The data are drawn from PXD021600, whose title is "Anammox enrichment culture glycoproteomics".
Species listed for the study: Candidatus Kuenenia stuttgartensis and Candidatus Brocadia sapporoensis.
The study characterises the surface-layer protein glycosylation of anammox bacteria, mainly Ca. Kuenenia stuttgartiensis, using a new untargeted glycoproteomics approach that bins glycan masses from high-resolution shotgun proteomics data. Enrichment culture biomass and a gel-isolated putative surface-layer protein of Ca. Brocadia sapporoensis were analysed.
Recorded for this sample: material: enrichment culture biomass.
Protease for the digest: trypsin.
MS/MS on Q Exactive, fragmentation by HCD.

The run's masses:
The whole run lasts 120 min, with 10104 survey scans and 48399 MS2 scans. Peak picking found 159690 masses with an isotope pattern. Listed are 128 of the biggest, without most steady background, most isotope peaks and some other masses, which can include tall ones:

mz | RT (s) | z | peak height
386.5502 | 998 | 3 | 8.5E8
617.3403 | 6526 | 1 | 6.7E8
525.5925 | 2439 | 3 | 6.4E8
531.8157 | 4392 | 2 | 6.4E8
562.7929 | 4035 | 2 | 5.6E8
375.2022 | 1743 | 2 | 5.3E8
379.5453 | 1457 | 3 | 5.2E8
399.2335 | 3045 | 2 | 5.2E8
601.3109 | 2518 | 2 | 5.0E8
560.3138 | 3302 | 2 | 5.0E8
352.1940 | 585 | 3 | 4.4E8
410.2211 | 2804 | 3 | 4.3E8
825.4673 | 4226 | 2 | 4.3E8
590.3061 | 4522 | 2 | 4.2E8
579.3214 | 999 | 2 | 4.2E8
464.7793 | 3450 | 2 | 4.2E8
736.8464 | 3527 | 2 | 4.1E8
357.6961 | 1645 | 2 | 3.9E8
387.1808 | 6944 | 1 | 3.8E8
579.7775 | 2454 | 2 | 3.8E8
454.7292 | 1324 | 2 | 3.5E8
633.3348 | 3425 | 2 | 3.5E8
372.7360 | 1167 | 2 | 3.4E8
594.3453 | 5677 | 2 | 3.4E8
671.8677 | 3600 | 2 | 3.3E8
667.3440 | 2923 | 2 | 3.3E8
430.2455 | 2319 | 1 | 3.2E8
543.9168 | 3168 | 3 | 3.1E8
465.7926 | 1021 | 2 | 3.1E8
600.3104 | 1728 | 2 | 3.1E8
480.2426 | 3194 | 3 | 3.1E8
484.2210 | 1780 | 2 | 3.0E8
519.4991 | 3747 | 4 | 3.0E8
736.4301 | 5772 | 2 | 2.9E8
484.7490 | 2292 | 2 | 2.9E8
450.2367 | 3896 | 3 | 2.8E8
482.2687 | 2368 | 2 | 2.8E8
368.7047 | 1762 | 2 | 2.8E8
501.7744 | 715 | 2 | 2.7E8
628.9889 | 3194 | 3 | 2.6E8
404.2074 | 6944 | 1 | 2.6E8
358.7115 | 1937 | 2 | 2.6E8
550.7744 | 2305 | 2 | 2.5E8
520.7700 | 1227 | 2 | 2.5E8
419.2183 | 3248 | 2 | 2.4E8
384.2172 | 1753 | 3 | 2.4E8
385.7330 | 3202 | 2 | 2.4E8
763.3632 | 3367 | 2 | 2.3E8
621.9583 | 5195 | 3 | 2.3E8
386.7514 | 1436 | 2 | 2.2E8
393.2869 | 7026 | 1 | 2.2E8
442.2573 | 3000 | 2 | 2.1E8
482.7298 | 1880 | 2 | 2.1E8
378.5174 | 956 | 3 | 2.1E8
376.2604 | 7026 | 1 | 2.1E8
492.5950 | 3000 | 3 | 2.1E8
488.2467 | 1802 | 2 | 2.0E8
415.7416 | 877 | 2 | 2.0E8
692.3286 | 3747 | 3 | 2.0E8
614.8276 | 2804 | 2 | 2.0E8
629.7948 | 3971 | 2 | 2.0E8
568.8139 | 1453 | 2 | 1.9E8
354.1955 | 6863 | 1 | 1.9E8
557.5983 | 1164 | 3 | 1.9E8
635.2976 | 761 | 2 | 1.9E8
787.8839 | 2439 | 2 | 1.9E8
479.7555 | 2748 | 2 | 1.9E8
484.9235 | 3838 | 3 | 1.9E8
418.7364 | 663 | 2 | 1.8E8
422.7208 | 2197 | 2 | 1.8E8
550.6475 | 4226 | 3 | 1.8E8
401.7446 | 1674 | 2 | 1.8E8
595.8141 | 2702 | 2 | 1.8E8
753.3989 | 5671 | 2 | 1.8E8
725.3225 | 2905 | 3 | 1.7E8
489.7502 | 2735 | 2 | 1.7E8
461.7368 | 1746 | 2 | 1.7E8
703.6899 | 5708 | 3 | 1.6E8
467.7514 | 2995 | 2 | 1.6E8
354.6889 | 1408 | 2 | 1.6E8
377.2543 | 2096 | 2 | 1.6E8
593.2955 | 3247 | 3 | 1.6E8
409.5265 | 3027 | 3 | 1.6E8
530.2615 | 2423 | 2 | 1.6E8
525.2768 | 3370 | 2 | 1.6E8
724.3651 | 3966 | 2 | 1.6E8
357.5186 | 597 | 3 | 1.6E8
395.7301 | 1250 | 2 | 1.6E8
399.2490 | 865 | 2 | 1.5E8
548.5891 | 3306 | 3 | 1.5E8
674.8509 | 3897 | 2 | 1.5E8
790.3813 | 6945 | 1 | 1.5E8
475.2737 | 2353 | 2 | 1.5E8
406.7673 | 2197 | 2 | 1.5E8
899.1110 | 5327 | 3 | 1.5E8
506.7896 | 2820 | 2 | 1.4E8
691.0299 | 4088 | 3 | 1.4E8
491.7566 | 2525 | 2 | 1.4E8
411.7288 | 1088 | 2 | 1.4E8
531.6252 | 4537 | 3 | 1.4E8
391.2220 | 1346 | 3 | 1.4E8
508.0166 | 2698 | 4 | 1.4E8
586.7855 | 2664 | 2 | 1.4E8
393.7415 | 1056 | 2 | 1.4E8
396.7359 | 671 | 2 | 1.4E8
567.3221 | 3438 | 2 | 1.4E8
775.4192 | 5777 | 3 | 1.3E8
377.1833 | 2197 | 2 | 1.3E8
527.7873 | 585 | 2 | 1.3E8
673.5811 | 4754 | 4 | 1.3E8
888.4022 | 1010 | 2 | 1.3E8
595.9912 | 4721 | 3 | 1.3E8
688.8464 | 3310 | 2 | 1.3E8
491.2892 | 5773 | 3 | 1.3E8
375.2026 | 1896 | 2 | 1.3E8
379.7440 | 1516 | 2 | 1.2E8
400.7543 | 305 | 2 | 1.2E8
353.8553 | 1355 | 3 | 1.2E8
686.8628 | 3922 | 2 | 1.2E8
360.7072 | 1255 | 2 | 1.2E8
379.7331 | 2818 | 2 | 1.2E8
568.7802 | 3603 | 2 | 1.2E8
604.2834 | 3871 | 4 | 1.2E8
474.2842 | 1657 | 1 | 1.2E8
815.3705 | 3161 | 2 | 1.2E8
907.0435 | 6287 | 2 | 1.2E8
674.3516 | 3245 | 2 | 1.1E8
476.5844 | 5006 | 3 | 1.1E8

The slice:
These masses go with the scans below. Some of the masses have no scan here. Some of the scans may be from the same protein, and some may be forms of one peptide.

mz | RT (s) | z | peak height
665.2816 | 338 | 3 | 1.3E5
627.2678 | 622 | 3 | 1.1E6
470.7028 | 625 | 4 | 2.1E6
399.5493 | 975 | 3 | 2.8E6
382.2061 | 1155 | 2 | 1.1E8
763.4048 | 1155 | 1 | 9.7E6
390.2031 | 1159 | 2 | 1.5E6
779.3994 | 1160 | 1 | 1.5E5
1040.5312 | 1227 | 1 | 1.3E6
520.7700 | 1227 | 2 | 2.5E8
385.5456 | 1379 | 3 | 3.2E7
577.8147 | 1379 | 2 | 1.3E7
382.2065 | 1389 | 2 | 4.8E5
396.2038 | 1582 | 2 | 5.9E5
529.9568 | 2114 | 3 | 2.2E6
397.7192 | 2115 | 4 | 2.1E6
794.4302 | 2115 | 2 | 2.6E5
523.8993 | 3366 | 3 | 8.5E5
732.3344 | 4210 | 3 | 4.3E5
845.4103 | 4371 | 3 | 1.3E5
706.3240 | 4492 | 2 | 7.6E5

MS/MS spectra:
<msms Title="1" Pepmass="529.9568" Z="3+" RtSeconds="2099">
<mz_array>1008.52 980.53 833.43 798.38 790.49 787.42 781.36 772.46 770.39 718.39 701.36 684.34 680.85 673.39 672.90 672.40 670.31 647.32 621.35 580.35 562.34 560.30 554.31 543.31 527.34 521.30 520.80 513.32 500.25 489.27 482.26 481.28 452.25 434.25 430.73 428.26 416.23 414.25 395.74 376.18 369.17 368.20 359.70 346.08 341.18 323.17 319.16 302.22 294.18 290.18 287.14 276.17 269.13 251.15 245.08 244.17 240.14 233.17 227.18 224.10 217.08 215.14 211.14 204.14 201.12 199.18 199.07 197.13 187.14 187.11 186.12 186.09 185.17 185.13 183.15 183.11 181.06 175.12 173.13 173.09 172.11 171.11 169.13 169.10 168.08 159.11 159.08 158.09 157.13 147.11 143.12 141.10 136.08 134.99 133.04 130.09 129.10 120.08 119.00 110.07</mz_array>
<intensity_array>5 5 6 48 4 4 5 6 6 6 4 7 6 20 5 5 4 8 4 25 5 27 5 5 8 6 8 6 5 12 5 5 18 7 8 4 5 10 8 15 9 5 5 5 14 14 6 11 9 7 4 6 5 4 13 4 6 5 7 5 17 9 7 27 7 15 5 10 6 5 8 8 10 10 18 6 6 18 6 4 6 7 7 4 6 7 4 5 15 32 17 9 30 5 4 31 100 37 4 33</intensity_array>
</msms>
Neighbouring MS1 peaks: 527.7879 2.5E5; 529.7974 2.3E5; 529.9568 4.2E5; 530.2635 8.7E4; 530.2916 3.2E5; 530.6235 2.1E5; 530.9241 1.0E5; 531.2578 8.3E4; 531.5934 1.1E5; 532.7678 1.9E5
Fragment matches: {"147.11": "y1 +K", "294.18": "y2 +F", "452.25": "y4 +GT", "580.35": "y5 +K", "790.49": "y7 +PI", "395.74": "y7 2+", "672.40": "y12 2+", "245.08": "b2 +DE", "500.25": "b4 +VR", "684.34": "b6 +PS", "798.38": "b7 +N", "1008.52": "b9 +PI", "129.10": "y1-H2O", "130.09": "y1-NH3", "276.17": "y2-H2O", "434.25": "y4-H2O", "562.34": "y5-H2O", "781.36": "b7-NH3", "217.08": "a2", "770.39": "a7", "980.53": "a9", "120.08": "F immonium", "672.90": "y12 2+ M+1"}
Suggested sequence: DEVRPSNPIKGTFK (very strong)
From: Hydrazine dehydrogenase (kustc0694, Q1PW30, Kuenenia stuttgartiensis)
Probable co-eluting peptide: QGTVIALGDGK, 2+, precursor 529.80. Ions: b2 186.09, y2 204.14, b3 287.14, y3 319.16, y4 376.18, y5 489.27, y6 560.30, y7 673.39, y8 772.46

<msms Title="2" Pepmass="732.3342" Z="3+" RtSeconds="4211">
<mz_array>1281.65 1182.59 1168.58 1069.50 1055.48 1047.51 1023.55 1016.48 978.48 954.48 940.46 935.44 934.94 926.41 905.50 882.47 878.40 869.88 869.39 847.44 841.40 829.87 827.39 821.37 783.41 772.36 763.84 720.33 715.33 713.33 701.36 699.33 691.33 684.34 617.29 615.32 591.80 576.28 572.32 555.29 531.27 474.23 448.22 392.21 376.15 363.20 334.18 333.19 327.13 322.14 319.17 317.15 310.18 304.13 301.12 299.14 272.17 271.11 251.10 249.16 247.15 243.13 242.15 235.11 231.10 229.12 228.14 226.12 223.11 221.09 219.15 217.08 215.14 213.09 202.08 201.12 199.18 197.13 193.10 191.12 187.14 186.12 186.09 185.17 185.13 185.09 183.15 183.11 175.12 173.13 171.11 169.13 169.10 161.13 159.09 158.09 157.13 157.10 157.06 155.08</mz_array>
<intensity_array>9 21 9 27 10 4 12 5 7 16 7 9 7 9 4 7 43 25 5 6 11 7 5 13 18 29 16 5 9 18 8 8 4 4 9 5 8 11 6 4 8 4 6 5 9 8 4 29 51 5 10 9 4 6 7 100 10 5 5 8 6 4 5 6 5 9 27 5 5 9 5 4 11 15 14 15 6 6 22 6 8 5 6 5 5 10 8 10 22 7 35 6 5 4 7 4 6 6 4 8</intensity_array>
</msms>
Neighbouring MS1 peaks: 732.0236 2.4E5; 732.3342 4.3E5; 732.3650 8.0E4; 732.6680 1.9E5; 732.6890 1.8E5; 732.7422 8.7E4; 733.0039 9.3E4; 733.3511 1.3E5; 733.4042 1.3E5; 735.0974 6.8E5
Fragment matches: {"317.15": "y3 +PSN", "572.32": "y5 +VR", "701.36": "y6 +E", "772.36": "y12 2+", "829.87": "y13 2+ +D", "878.40": "y14 2+ +P", "934.94": "y15 2+ +I", "1016.48": "y16 2+ +Y", "327.13": "b2 +YY", "202.08": "y2-H2O", "555.29": "y5-NH3", "684.34": "y6-NH3", "954.48": "y8-H2O", "1069.50": "y9-NH3", "763.84": "y12-NH3 2+", "821.37": "y13-NH3 2+", "869.39": "y14-H2O 2+", "869.88": "y14-NH3 2+", "926.41": "y15-NH3 2+", "299.14": "a2", "376.15": "internal-PDY", "935.44": "y15 2+ M+1"}
Suggested sequence: YYIPDYMYNRDEVRPSN (very strong)
From: Hydrazine dehydrogenase (kustc0694, Q1PW30, Kuenenia stuttgartiensis)

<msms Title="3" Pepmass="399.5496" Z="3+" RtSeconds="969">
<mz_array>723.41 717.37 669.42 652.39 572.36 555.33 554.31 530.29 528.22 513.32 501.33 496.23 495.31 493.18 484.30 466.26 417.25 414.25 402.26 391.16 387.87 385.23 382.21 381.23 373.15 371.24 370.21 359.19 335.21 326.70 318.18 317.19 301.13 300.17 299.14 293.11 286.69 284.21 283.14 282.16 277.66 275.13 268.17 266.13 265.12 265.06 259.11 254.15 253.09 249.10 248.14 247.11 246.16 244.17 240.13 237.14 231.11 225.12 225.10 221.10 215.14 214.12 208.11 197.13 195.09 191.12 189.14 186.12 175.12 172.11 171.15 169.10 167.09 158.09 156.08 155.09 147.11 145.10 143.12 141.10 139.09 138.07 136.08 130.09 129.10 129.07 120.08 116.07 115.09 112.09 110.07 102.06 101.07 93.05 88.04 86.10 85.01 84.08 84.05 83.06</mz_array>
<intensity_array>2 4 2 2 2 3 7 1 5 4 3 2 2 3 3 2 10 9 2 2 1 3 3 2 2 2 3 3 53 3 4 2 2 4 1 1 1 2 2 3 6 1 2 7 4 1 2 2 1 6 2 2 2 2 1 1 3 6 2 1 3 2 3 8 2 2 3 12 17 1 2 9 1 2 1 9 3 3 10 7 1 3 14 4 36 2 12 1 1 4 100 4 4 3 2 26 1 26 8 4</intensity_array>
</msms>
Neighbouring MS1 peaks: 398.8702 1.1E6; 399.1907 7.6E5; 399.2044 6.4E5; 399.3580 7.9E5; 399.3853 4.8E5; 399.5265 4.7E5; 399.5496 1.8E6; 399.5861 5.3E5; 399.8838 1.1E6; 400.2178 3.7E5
Fragment matches: {"175.12": "y1 +R", "402.26": "y3 +AR", "501.33": "y4 +V", "572.36": "y5 +A", "286.69": "y5 2+", "669.42": "y6 +P", "335.21": "y6 2+", "466.26": "y8 2+ +FD", "530.29": "y9 2+ +Q", "266.13": "b2 +HQ", "528.22": "b4 +FD", "158.09": "y1-NH3", "385.23": "y3-NH3", "484.30": "y4-NH3", "555.33": "y5-NH3", "652.39": "y6-NH3", "326.70": "y6-NH3 2+", "249.10": "b2-NH3", "268.17": "internal-PAV", "391.16": "internal-QFD", "495.31": "internal-PAVAR", "84.05": "Q-NH3 immonium", "88.04": "D immonium", "101.07": "Q immonium", "110.07": "H immonium", "112.09": "R-NH3 immonium", "120.08": "F immonium"}
Suggested sequence: HQFDPAVARR (very strong)
From: Hydrazine dehydrogenase (kustc0694, Q1PW30, Kuenenia stuttgartiensis)

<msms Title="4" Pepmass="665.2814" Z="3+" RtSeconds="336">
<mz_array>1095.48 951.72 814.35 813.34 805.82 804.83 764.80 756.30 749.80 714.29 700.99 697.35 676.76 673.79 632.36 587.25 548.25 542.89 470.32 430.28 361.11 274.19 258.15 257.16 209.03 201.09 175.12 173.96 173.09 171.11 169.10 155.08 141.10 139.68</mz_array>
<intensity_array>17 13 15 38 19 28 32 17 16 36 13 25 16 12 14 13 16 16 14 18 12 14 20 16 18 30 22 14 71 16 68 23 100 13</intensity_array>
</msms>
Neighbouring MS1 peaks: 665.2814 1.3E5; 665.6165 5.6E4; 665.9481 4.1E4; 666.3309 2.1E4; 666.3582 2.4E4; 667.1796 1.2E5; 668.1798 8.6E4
Fragment matches: {"697.35": "y6", "1095.48": "y9 +TC(cam)H", "548.25": "y9 2+", "714.29": "y12 2+ +GC(cam)D", "764.80": "y13 2+ +T", "813.34": "y14 2+ +P", "201.09": "b2 +AE", "257.16": "y2-H2O", "258.15": "y2-NH3", "676.76": "y11-H2O 2+", "756.30": "y13-NH3 2+", "804.83": "y14-NH3 2+", "173.09": "a2", "141.10": "internal-PA-CO", "169.10": "internal-PA"}
Suggested sequence: AEPAPTGC(cam)DTC(cam)HGNNHQK (strong)
From: Hydrazine dehydrogenase (kustc0694, Q1PW30, Kuenenia stuttgartiensis)

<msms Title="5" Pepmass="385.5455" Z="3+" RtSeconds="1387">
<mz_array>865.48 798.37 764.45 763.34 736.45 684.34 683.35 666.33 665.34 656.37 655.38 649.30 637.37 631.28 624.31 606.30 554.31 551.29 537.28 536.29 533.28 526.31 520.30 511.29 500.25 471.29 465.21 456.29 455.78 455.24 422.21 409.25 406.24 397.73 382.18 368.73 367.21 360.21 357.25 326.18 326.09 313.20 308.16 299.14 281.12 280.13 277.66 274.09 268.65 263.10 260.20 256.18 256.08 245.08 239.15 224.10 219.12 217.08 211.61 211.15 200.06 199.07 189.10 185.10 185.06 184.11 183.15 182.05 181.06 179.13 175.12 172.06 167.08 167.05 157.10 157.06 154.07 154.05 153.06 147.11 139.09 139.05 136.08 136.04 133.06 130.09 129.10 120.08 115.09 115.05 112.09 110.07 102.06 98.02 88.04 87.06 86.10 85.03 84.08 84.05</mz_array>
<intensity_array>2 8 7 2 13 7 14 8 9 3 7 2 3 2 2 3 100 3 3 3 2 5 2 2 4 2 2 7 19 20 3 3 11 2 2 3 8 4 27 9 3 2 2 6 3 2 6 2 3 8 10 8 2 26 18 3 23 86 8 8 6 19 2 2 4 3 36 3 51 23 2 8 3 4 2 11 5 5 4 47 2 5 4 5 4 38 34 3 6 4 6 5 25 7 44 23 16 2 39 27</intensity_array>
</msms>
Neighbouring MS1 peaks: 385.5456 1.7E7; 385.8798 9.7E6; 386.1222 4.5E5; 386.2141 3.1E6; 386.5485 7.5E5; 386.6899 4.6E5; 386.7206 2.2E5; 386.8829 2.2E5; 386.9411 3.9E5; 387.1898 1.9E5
Compared with scan 1, the neutral mass is about 433.23 Da lighter. The peaks in common include that scan's b2, b4, b7 and y1. Moved by the same mass, divided by the ion's charge: scan 1's y7 to 357.25 (y3 here), y7 2+ to 179.13 (y3 2+ here), y12 2+ to 455.78 (y8 2+ here).
Fragment matches: {"147.11": "y1 +K", "260.20": "y2 +I", "357.25": "y3 +P", "179.13": "y3 2+", "471.29": "y4 +N", "655.38": "y6 +PS", "406.24": "y7 2+ +R", "455.78": "y8 2+ +V", "520.30": "y9 2+ +E", "245.08": "b2 +DE", "500.25": "b4 +VR", "798.37": "b7 +PSN", "129.10": "y1-H2O", "130.09": "y1-NH3", "637.37": "y6-H2O", "397.73": "y7-NH3 2+", "511.29": "y9-H2O 2+", "666.33": "b6-H2O", "88.04": "a1", "217.08": "a2", "281.12": "internal-PSN-H2O", "299.14": "internal-PSN", "455.24": "internal-RPSN", "84.05": "E-H2O immonium", "84.08": "K-NH3 immonium", "86.10": "L/I immonium", "87.06": "N immonium", "102.06": "E immonium", "112.09": "R-NH3 immonium"}
Suggested sequence: DEVRPSNPIK (very strong)
From: Hydrazine dehydrogenase (kustc0694, Q1PW30, Kuenenia stuttgartiensis)

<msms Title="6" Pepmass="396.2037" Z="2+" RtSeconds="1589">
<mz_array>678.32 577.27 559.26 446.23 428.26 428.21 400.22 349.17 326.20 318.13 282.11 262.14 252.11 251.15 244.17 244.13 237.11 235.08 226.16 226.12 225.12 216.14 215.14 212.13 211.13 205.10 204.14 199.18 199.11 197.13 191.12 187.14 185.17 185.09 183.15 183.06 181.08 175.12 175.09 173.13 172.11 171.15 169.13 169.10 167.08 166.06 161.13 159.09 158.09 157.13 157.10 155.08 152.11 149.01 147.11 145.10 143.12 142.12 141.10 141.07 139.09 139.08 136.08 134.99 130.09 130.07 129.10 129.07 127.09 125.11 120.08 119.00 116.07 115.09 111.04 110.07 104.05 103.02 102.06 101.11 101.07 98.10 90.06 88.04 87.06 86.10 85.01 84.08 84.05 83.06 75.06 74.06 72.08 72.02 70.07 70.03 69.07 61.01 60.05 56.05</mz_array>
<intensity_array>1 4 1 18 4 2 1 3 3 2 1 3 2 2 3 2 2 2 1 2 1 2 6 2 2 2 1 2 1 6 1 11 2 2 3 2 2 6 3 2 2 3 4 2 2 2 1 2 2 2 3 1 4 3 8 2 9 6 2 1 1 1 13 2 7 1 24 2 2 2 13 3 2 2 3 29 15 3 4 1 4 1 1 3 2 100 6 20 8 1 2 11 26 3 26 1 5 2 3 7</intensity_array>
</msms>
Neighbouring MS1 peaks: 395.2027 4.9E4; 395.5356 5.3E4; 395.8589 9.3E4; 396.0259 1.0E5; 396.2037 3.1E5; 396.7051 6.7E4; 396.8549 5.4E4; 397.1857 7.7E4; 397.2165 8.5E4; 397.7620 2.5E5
Fragment matches: {"147.11": "y1 +K", "262.14": "y2 +S(fo)", "349.17": "y3 +S", "446.23": "y4 +P", "577.27": "y5 +M", "678.32": "y6 +T", "215.14": "b2 +LT", "129.10": "y1-H2O", "130.09": "y1-NH3", "244.13": "y2-H2O", "428.21": "y4-H2O", "559.26": "y5-H2O", "197.13": "b2-H2O", "187.14": "a2", "60.05": "S immonium", "70.07": "P immonium", "74.06": "T immonium", "84.08": "K-NH3 immonium", "86.10": "L/I immonium", "101.11": "K immonium", "104.05": "M immonium"}
Suggested sequence: LTMPSS(fo)K (moderate); LTMPS(fo)SK (very weak)
From: Hydrazine dehydrogenase (kustc0694, Q1PW30, Kuenenia stuttgartiensis), if the peptide is right

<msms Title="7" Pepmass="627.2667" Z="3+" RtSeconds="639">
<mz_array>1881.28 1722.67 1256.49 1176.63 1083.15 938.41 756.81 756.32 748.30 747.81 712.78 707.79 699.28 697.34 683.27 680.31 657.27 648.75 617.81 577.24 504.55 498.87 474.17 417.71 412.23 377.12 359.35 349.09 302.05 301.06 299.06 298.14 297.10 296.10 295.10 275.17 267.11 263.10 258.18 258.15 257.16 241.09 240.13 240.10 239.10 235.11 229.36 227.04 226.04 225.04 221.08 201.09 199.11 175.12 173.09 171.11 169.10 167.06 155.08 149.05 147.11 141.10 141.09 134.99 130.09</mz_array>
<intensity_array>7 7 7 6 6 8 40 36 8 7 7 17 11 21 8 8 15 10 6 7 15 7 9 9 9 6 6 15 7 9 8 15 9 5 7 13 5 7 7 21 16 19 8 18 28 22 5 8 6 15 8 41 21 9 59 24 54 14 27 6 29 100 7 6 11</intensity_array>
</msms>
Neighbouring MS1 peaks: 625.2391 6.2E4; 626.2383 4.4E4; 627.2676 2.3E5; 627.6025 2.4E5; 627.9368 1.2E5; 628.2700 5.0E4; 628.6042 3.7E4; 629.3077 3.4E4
Compared with scan 4, this peptide measures about 114.04 Da lighter. Recurring here: scan 4's b2 and y6. Shifted by that mass, divided by the ion's charge: scan 4's y12 2+ to 657.27, y13 2+ to 707.79, y14 2+ to 756.32.
Fragment matches: {"147.11": "y1 +K", "275.17": "y2 +Q", "412.23": "y3 +H", "697.34": "y6 +GNN", "417.71": "y7 2+ +H", "577.24": "y10 2+ +DTC", "1256.49": "y11 +C", "657.27": "y12 2+ +G", "707.79": "y13 2+ +T", "756.32": "y14 2+ +P", "201.09": "b2 +AE", "298.14": "b3 +P", "130.09": "y1-NH3", "257.16": "y2-H2O", "258.15": "y2-NH3", "680.31": "y6-NH3", "648.75": "y12-NH3 2+", "699.28": "y13-NH3 2+", "747.81": "y14-NH3 2+", "173.09": "a2", "377.12": "internal-TGCD", "474.17": "internal-PTGCD", "748.30": "y14-NH3 2+ M+1", "756.81": "y14 2+ M+1"}
Suggested sequence: AEPAPTGCDTCHGNNHQK (very strong)
From: Hydrazine dehydrogenase (kustc0694, Q1PW30, Kuenenia stuttgartiensis)

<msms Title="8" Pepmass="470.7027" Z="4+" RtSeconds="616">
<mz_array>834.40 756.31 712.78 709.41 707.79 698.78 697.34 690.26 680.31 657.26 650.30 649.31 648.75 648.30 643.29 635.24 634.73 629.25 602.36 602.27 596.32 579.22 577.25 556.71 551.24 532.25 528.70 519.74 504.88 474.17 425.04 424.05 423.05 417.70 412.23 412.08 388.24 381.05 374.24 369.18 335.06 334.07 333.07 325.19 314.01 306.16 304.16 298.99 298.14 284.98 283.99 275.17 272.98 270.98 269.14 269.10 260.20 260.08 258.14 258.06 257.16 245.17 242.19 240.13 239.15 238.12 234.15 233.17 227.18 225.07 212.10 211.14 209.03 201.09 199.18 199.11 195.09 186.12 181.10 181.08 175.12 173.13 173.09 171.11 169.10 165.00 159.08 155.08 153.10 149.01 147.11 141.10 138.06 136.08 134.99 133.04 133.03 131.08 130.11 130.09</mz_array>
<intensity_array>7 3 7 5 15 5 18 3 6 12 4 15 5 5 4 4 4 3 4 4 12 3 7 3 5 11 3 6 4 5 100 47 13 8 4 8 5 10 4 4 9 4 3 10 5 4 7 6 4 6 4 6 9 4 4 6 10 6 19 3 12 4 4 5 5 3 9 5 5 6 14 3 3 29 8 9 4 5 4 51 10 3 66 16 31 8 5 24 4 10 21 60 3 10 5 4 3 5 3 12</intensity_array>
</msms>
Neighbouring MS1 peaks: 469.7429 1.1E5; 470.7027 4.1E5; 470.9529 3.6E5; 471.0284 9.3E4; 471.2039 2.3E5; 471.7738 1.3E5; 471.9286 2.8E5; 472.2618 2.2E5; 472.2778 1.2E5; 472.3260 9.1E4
Same neutral mass as scan 7, in a different charge state and at about the same time. The peaks in common include scan 7's y2, y3, y6, y7 2+, y10 2+, y12 2+, y13 2+ and y14 2+.
Fragment matches: {"147.11": "y1 +K", "275.17": "y2 +Q", "412.23": "y3 +H", "697.34": "y6 +GNN", "834.40": "y7 +H", "417.70": "y7 2+", "519.74": "y9 2+ +TC", "577.25": "y10 2+ +D", "657.26": "y12 2+ +GC", "707.79": "y13 2+ +T", "756.31": "y14 2+ +P", "201.09": "b2 +AE", "298.14": "b3 +P", "369.18": "b4 +A", "130.09": "y1-NH3", "257.16": "y2-H2O", "258.14": "y2-NH3", "680.31": "y6-NH3", "648.75": "y12-NH3 2+", "698.78": "y13-H2O 2+", "173.09": "a2", "474.17": "internal-PTGCD"}
Suggested sequence: AEPAPTGCDTCHGNNHQK (very strong)
From: Hydrazine dehydrogenase (kustc0694, Q1PW30, Kuenenia stuttgartiensis)

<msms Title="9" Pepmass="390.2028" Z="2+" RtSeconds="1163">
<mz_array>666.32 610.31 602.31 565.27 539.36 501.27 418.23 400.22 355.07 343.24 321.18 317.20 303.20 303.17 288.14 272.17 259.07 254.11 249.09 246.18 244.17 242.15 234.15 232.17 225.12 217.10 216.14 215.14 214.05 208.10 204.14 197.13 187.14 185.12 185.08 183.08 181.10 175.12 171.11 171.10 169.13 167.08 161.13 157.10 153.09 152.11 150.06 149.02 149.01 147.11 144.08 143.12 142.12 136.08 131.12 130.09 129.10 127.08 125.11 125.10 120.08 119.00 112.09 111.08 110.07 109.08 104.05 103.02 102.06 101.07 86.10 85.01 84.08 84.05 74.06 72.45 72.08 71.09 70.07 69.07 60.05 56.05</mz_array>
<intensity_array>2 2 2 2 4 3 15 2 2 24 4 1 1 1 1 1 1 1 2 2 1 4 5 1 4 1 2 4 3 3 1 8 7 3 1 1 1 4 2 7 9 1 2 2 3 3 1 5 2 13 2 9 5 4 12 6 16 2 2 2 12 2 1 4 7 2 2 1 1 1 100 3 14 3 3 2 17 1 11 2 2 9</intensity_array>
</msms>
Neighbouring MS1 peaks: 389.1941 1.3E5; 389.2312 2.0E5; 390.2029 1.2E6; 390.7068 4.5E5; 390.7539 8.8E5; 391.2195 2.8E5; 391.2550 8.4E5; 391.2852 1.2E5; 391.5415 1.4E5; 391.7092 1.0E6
Fragment matches: {"147.11": "y1 +K", "234.15": "y2 +S", "321.18": "y3 +S", "418.23": "y4 +P", "565.27": "y5 +M(ox)", "666.32": "y6 +T", "215.14": "b2 +LT", "129.10": "y1-H2O", "130.09": "y1-NH3", "216.14": "y2-H2O", "400.22": "y4-H2O", "501.27": "y5-CH4SO", "602.31": "y6-CH4SO", "197.13": "b2-H2O", "187.14": "a2", "249.09": "internal-TM(ox)", "60.05": "S immonium", "70.07": "P immonium", "74.06": "T immonium", "84.08": "K-NH3 immonium", "86.10": "L/I immonium", "104.05": "M immonium"}
Suggested sequence: LTM(ox)PSSK (very strong)
From: Hydrazine dehydrogenase (kustc0694, Q1PW30, Kuenenia stuttgartiensis)

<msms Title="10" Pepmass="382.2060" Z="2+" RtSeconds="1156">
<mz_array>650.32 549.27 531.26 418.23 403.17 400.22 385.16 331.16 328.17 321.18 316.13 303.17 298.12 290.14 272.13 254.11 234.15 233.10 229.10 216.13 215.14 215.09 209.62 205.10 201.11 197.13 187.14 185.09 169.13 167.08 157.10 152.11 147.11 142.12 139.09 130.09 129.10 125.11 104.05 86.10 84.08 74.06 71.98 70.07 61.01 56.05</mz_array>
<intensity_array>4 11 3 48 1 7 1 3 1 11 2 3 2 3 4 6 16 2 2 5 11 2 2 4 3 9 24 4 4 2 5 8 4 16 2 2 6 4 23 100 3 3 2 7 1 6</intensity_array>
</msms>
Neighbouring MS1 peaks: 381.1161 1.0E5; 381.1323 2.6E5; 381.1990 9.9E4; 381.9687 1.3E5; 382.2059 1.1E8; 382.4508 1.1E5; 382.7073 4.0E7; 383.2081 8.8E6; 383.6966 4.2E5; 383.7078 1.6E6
Compared with scan 9, this peptide measures about 15.99 Da lighter. Recurring here: that scan's b2, y1, y2, y3 and y4. Moved by the same mass: scan 9's y5 to 549.27, y6 to 650.32.
Fragment matches: {"147.11": "y1 +K", "234.15": "y2 +S", "321.18": "y3 +S", "418.23": "y4 +P", "209.62": "y4 2+", "549.27": "y5 +M", "650.32": "y6 +T", "215.14": "b2 +LT", "129.10": "y1-H2O", "130.09": "y1-NH3", "216.13": "y2-H2O", "303.17": "y3-H2O", "400.22": "y4-H2O", "201.11": "y4-NH3 2+", "531.26": "y5-H2O", "197.13": "b2-H2O", "328.17": "b3-H2O", "187.14": "a2", "157.10": "internal-PS-CO", "167.08": "internal-PS-H2O", "185.09": "internal-PS", "205.10": "internal-TM-CO", "215.09": "internal-TM-H2O", "229.10": "internal-MP", "233.10": "internal-TM", "254.11": "internal-PSS-H2O", "272.13": "internal-PSS", "298.12": "internal-MPS-H2O", "316.13": "internal-MPS", "403.17": "internal-MPSS", "70.07": "P immonium", "74.06": "T immonium", "84.08": "K-NH3 immonium", "86.10": "L/I immonium", "104.05": "M immonium"}
Suggested sequence: LTMPSSK (very strong)
From: Hydrazine dehydrogenase (kustc0694, Q1PW30, Kuenenia stuttgartiensis)

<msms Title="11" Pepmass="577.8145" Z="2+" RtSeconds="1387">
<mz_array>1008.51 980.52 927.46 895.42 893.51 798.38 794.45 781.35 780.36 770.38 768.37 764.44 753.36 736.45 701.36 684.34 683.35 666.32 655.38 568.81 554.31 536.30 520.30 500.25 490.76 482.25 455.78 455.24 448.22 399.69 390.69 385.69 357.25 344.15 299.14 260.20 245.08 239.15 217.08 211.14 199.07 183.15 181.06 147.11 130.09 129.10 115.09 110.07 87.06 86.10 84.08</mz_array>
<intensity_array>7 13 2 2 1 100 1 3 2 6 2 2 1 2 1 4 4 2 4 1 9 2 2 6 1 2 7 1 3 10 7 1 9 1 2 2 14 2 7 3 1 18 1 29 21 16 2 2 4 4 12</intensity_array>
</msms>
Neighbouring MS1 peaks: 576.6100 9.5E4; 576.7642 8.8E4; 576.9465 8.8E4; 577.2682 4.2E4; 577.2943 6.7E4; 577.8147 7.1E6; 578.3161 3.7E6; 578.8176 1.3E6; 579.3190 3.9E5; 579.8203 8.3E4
Same neutral mass as scan 5, in a different charge state and at about the same time. Recurring here: that scan's b4, b7, y1, y2, y3, y6, y8 2+ and y9 2+.
Fragment matches: {"147.11": "y1 +K", "260.20": "y2 +I", "357.25": "y3 +P", "655.38": "y6 +PSN", "455.78": "y8 2+ +VR", "520.30": "y9 2+ +E", "245.08": "b2 +DE", "344.15": "b3 +V", "500.25": "b4 +R", "684.34": "b6 +PS", "798.38": "b7 +N", "399.69": "b7 2+", "895.42": "b8 +P", "448.22": "b8 2+", "1008.51": "b9 +I", "129.10": "y1-H2O", "130.09": "y1-NH3", "794.45": "y7-NH3", "666.32": "b6-H2O", "781.35": "b7-NH3", "390.69": "b7-H2O 2+", "217.08": "a2", "770.38": "a7", "980.52": "a9", "568.81": "p-H2O 2+", "183.15": "internal-PI-CO", "211.14": "internal-PI", "299.14": "internal-PSN", "455.24": "internal-RPSN", "84.08": "K-NH3 immonium", "86.10": "L/I immonium", "87.06": "N immonium"}
Suggested sequence: DEVRPSNPIK (very strong)
From: Hydrazine dehydrogenase (kustc0694, Q1PW30, Kuenenia stuttgartiensis)

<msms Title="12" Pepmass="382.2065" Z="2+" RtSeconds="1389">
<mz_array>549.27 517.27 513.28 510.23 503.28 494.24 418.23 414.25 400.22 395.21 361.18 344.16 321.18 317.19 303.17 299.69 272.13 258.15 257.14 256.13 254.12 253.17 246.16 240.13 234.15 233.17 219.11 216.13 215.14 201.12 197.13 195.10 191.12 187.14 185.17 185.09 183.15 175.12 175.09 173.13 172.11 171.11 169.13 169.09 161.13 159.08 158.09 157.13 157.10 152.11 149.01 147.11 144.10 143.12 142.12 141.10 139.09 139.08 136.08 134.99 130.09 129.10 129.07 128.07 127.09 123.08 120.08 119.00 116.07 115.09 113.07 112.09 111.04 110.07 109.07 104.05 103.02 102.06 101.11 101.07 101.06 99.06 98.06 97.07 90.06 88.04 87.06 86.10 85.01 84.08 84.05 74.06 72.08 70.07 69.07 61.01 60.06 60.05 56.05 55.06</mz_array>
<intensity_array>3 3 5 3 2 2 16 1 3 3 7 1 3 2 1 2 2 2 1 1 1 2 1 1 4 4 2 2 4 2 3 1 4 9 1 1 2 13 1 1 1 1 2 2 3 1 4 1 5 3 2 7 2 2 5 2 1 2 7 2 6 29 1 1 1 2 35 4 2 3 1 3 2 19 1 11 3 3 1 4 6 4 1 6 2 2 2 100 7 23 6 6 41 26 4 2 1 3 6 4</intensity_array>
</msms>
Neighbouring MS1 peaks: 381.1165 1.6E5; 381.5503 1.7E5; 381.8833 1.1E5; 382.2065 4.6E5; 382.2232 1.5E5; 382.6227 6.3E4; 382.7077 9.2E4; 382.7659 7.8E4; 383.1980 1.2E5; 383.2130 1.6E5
Same precursor as scan 10, but 4 min later. Shared peaks include that scan's b2, y1, y2, y3, y4 and y5.
Fragment matches: {"147.11": "y1 +K", "234.15": "y2 +S", "321.18": "y3 +S", "418.23": "y4 +P", "549.27": "y5 +M", "215.14": "b2 +LT", "129.10": "y1-H2O", "130.09": "y1-NH3", "216.13": "y2-H2O", "303.17": "y3-H2O", "400.22": "y4-H2O", "197.13": "b2-H2O", "187.14": "a2", "254.12": "internal-PSS-H2O", "272.13": "internal-PSS", "60.05": "S immonium", "70.07": "P immonium", "74.06": "T immonium", "84.08": "K-NH3 immonium", "86.10": "L/I immonium", "101.11": "K immonium", "104.05": "M immonium"}
Suggested sequence: LTMPSSK (very strong)
From: Hydrazine dehydrogenase (kustc0694, Q1PW30, Kuenenia stuttgartiensis)

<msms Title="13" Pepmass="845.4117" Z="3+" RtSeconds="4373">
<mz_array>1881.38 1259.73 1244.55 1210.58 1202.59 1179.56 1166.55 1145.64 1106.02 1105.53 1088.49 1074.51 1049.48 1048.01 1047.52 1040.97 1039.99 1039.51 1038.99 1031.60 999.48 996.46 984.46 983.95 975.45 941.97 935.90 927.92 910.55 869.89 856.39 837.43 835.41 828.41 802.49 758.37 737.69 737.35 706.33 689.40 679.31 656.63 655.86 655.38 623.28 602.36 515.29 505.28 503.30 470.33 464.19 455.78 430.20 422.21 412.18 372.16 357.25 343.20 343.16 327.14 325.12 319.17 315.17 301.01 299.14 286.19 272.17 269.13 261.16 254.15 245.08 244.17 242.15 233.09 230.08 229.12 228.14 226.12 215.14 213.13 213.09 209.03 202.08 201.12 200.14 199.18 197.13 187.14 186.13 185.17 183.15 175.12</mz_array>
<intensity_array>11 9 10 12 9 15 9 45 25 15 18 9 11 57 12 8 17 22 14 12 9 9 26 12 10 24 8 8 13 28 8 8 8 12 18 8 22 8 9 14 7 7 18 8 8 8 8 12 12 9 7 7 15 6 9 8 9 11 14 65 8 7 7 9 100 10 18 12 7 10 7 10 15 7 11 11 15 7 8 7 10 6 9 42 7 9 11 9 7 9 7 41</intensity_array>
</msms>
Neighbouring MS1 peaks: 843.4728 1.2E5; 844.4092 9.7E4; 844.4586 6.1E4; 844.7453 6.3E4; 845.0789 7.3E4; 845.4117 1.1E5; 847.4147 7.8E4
Against scan 2, this peptide measures about 339.23 Da heavier. The peaks in common include scan 2's b2. Moved by the same mass, divided by the ion's charge: scan 2's y12 2+ to 941.97 (y15 2+ here), y13 2+ to 999.48 (y16 2+ here), y14 2+ to 1048.01 (y17 2+ here).
Fragment matches: {"357.25": "y3 +PIK", "655.38": "y6 +PSN", "910.55": "y8 +VR", "455.78": "y8 2+", "655.86": "y11 2+ +RDE", "941.97": "y15 2+", "999.48": "y16 2+ +D", "1048.01": "y17 2+ +P", "327.14": "b2 +YY", "1038.99": "y17-H2O 2+", "422.21": "b3-H2O", "299.14": "a2"}
Suggested sequence: YYIPDYMYN(deam)RDEVRPSNPIK (strong)
From: Hydrazine dehydrogenase (kustc0694, Q1PW30, Kuenenia stuttgartiensis)

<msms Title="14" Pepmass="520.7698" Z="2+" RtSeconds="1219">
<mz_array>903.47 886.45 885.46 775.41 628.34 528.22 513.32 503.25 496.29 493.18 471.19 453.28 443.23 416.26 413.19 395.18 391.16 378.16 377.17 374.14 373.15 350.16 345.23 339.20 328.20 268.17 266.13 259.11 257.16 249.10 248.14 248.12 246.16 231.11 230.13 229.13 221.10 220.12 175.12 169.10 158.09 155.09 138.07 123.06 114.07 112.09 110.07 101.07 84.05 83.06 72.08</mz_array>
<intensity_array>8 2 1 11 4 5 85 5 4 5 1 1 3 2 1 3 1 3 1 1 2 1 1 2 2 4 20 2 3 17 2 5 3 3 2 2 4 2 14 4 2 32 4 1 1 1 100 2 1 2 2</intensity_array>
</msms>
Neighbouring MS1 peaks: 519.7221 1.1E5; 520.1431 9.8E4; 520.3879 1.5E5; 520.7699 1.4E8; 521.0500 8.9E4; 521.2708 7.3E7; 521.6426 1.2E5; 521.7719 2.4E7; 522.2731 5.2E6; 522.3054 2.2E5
Against scan 3, the neutral mass is about 156.10 Da lighter. Recurring here: scan 3's b2, b4 and y1. Shifted by that mass, divided by the ion's charge: scan 3's y3 to 246.16 (y2 here), y4 to 345.23 (y3 here), y5 to 416.26 (y4 here), y6 to 513.32 (y5 here), y6 2+ to 257.16 (y5 2+ here).
Fragment matches: {"175.12": "y1 +R", "246.16": "y2 +A", "345.23": "y3 +V", "416.26": "y4 +A", "513.32": "y5 +P", "257.16": "y5 2+", "628.34": "y6 +D", "775.41": "y7 +F", "903.47": "y8 +Q", "266.13": "b2 +HQ", "413.19": "b3 +F", "528.22": "b4 +D", "158.09": "y1-NH3", "229.13": "y2-NH3", "328.20": "y3-NH3", "496.29": "y5-NH3", "885.46": "y8-H2O", "886.45": "y8-NH3", "443.23": "y8-H2O 2+", "248.12": "b2-H2O", "249.10": "b2-NH3", "395.18": "b3-H2O", "169.10": "internal-PA", "268.17": "internal-PAV", "339.20": "internal-PAVA", "391.16": "internal-QFD", "72.08": "V immonium", "84.05": "Q-NH3 immonium", "101.07": "Q immonium", "110.07": "H immonium", "112.09": "R-NH3 immonium"}
Suggested sequence: HQFDPAVAR (very strong)
From: Hydrazine dehydrogenase (kustc0694, Q1PW30, Kuenenia stuttgartiensis)

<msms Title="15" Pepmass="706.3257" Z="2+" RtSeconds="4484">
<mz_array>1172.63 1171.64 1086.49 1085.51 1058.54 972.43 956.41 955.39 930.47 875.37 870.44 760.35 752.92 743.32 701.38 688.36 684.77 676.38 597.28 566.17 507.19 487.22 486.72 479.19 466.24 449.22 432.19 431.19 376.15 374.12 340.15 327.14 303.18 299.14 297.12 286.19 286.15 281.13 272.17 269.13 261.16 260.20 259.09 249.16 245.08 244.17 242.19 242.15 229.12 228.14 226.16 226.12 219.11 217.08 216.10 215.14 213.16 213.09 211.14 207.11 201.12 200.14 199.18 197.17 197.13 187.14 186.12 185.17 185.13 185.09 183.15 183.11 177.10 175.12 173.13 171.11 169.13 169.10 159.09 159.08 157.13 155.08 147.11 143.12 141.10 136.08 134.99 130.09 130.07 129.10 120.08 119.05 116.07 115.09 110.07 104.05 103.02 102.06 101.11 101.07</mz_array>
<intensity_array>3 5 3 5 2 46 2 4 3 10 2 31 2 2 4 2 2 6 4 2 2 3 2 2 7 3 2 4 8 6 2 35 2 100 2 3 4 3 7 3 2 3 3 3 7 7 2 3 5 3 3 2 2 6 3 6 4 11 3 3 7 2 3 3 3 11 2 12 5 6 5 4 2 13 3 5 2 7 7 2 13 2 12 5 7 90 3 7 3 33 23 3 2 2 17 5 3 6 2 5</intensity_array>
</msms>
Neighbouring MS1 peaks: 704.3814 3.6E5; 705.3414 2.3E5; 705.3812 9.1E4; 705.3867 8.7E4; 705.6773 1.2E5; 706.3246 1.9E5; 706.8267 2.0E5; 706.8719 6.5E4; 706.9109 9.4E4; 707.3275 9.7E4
Fragment matches: {"303.18": "y2 +NR(me)", "466.24": "y3 +Y", "597.28": "y4 +M", "760.35": "y5 +Y", "875.37": "y6 +D", "972.43": "y7 +P", "486.72": "y7 2+", "1085.51": "y8 +I", "327.14": "b2 +YY", "286.15": "y2-NH3", "449.22": "y3-NH3", "743.32": "y5-NH3", "299.14": "a2", "183.15": "internal-IP-CO", "185.09": "internal-PD-CO", "211.14": "internal-IP", "213.09": "internal-PD", "376.15": "internal-PDY", "104.05": "M immonium", "136.08": "Y immonium"}
Suggested sequence: YYIPDYMYNR(me) (very weak)
From: Hydrazine dehydrogenase (kustc0694, Q1PW30, Kuenenia stuttgartiensis), if the peptide is right

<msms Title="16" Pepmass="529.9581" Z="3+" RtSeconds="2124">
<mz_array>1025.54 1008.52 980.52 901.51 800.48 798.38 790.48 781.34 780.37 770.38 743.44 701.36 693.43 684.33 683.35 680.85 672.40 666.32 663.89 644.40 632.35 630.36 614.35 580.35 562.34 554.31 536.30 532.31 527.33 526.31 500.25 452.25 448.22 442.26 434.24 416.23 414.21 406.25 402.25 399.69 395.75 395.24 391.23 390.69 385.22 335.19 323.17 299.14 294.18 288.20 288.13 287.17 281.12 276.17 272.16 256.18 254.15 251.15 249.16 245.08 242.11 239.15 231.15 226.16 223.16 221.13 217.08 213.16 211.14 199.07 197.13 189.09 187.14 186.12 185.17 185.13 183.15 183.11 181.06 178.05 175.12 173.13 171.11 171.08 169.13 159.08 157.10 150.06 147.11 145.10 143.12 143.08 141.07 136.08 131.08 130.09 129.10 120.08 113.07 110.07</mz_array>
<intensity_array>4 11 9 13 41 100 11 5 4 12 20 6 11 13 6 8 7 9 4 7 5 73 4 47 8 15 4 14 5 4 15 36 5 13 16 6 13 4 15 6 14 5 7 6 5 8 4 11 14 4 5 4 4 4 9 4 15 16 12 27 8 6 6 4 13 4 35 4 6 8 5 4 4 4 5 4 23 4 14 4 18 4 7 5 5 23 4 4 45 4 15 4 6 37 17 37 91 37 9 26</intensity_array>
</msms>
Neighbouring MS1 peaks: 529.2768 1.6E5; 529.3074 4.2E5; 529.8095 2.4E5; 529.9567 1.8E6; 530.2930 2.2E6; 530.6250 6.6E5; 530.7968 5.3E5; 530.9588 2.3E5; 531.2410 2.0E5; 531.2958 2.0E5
Same precursor as scan 1 and at about the same time. The peaks in common include scan 1's b7, b9, y1, y2, y4, y5, y7 and y7 2+.
Fragment matches: {"147.11": "y1 +K", "294.18": "y2 +F", "452.25": "y4 +GT", "580.35": "y5 +K", "693.43": "y6 +I", "790.48": "y7 +P", "395.75": "y7 2+", "245.08": "b2 +DE", "500.25": "b4 +VR", "684.33": "b6 +PS", "798.38": "b7 +N", "399.69": "b7 2+", "448.22": "b8 2+ +P", "1008.52": "b9 +I", "129.10": "y1-H2O", "130.09": "y1-NH3", "276.17": "y2-H2O", "434.24": "y4-H2O", "562.34": "y5-H2O", "536.30": "y10-NH3 2+", "614.35": "y11-NH3 2+", "663.89": "y12-NH3 2+", "242.11": "b4-NH3 2+", "666.32": "b6-H2O", "780.37": "b7-H2O", "390.69": "b7-H2O 2+", "217.08": "a2", "770.38": "a7", "980.52": "a9", "131.08": "internal-GT-CO", "141.07": "internal-GT-H2O", "159.08": "internal-GT", "183.15": "internal-PI-CO", "186.12": "internal-KG", "211.14": "internal-PI", "256.18": "internal-VR", "281.12": "internal-PSN-H2O", "287.17": "internal-KGT", "299.14": "internal-PSN", "120.08": "F immonium"}
Suggested sequence: DEVRPSNPIKGTFK (very strong)
From: Hydrazine dehydrogenase (kustc0694, Q1PW30, Kuenenia stuttgartiensis)

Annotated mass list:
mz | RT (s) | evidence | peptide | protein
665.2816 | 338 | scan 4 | AEPAPTGC(cam)DTC(cam)HGNNHQK | kustc0694
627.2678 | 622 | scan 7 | AEPAPTGCDTCHGNNHQK | kustc0694
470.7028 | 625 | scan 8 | AEPAPTGCDTCHGNNHQK | kustc0694
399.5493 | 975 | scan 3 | HQFDPAVARR | kustc0694
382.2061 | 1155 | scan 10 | LTMPSSK | kustc0694
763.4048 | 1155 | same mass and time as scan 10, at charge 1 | LTMPSSK | kustc0694
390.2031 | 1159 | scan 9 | LTM(ox)PSSK | kustc0694
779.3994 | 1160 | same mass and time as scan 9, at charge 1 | LTM(ox)PSSK | kustc0694
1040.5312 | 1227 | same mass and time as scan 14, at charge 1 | HQFDPAVAR | kustc0694
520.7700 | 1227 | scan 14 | HQFDPAVAR | kustc0694
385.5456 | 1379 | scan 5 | DEVRPSNPIK | kustc0694
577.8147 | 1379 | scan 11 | DEVRPSNPIK | kustc0694
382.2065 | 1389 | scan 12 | LTMPSSK | kustc0694
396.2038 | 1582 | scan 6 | LTMPSS(fo)K (uncertain) | kustc0694, if the peptide is right
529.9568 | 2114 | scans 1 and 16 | DEVRPSNPIKGTFK | kustc0694
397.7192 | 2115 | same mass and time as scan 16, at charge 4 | DEVRPSNPIKGTFK | kustc0694
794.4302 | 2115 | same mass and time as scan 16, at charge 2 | DEVRPSNPIKGTFK | kustc0694
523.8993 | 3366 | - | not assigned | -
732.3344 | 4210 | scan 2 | YYIPDYMYNRDEVRPSN | kustc0694
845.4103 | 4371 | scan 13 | YYIPDYMYN(deam)RDEVRPSNPIK | kustc0694
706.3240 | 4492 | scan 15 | YYIPDYMYNR(me) (only a guess) | kustc0694, if the peptide is right

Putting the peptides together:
- Scans 1, 2, 3, 4, 5, 7, 8, 9, 10, 11, 12, 13, 14 and 16: 8 peptides of Hydrazine dehydrogenase (kustc0694, Q1PW30, Kuenenia stuttgartiensis). These scans cover residues 94-117, 144-168 and 234-243 of its 582 residues. Scans 6 and 15 may belong here too.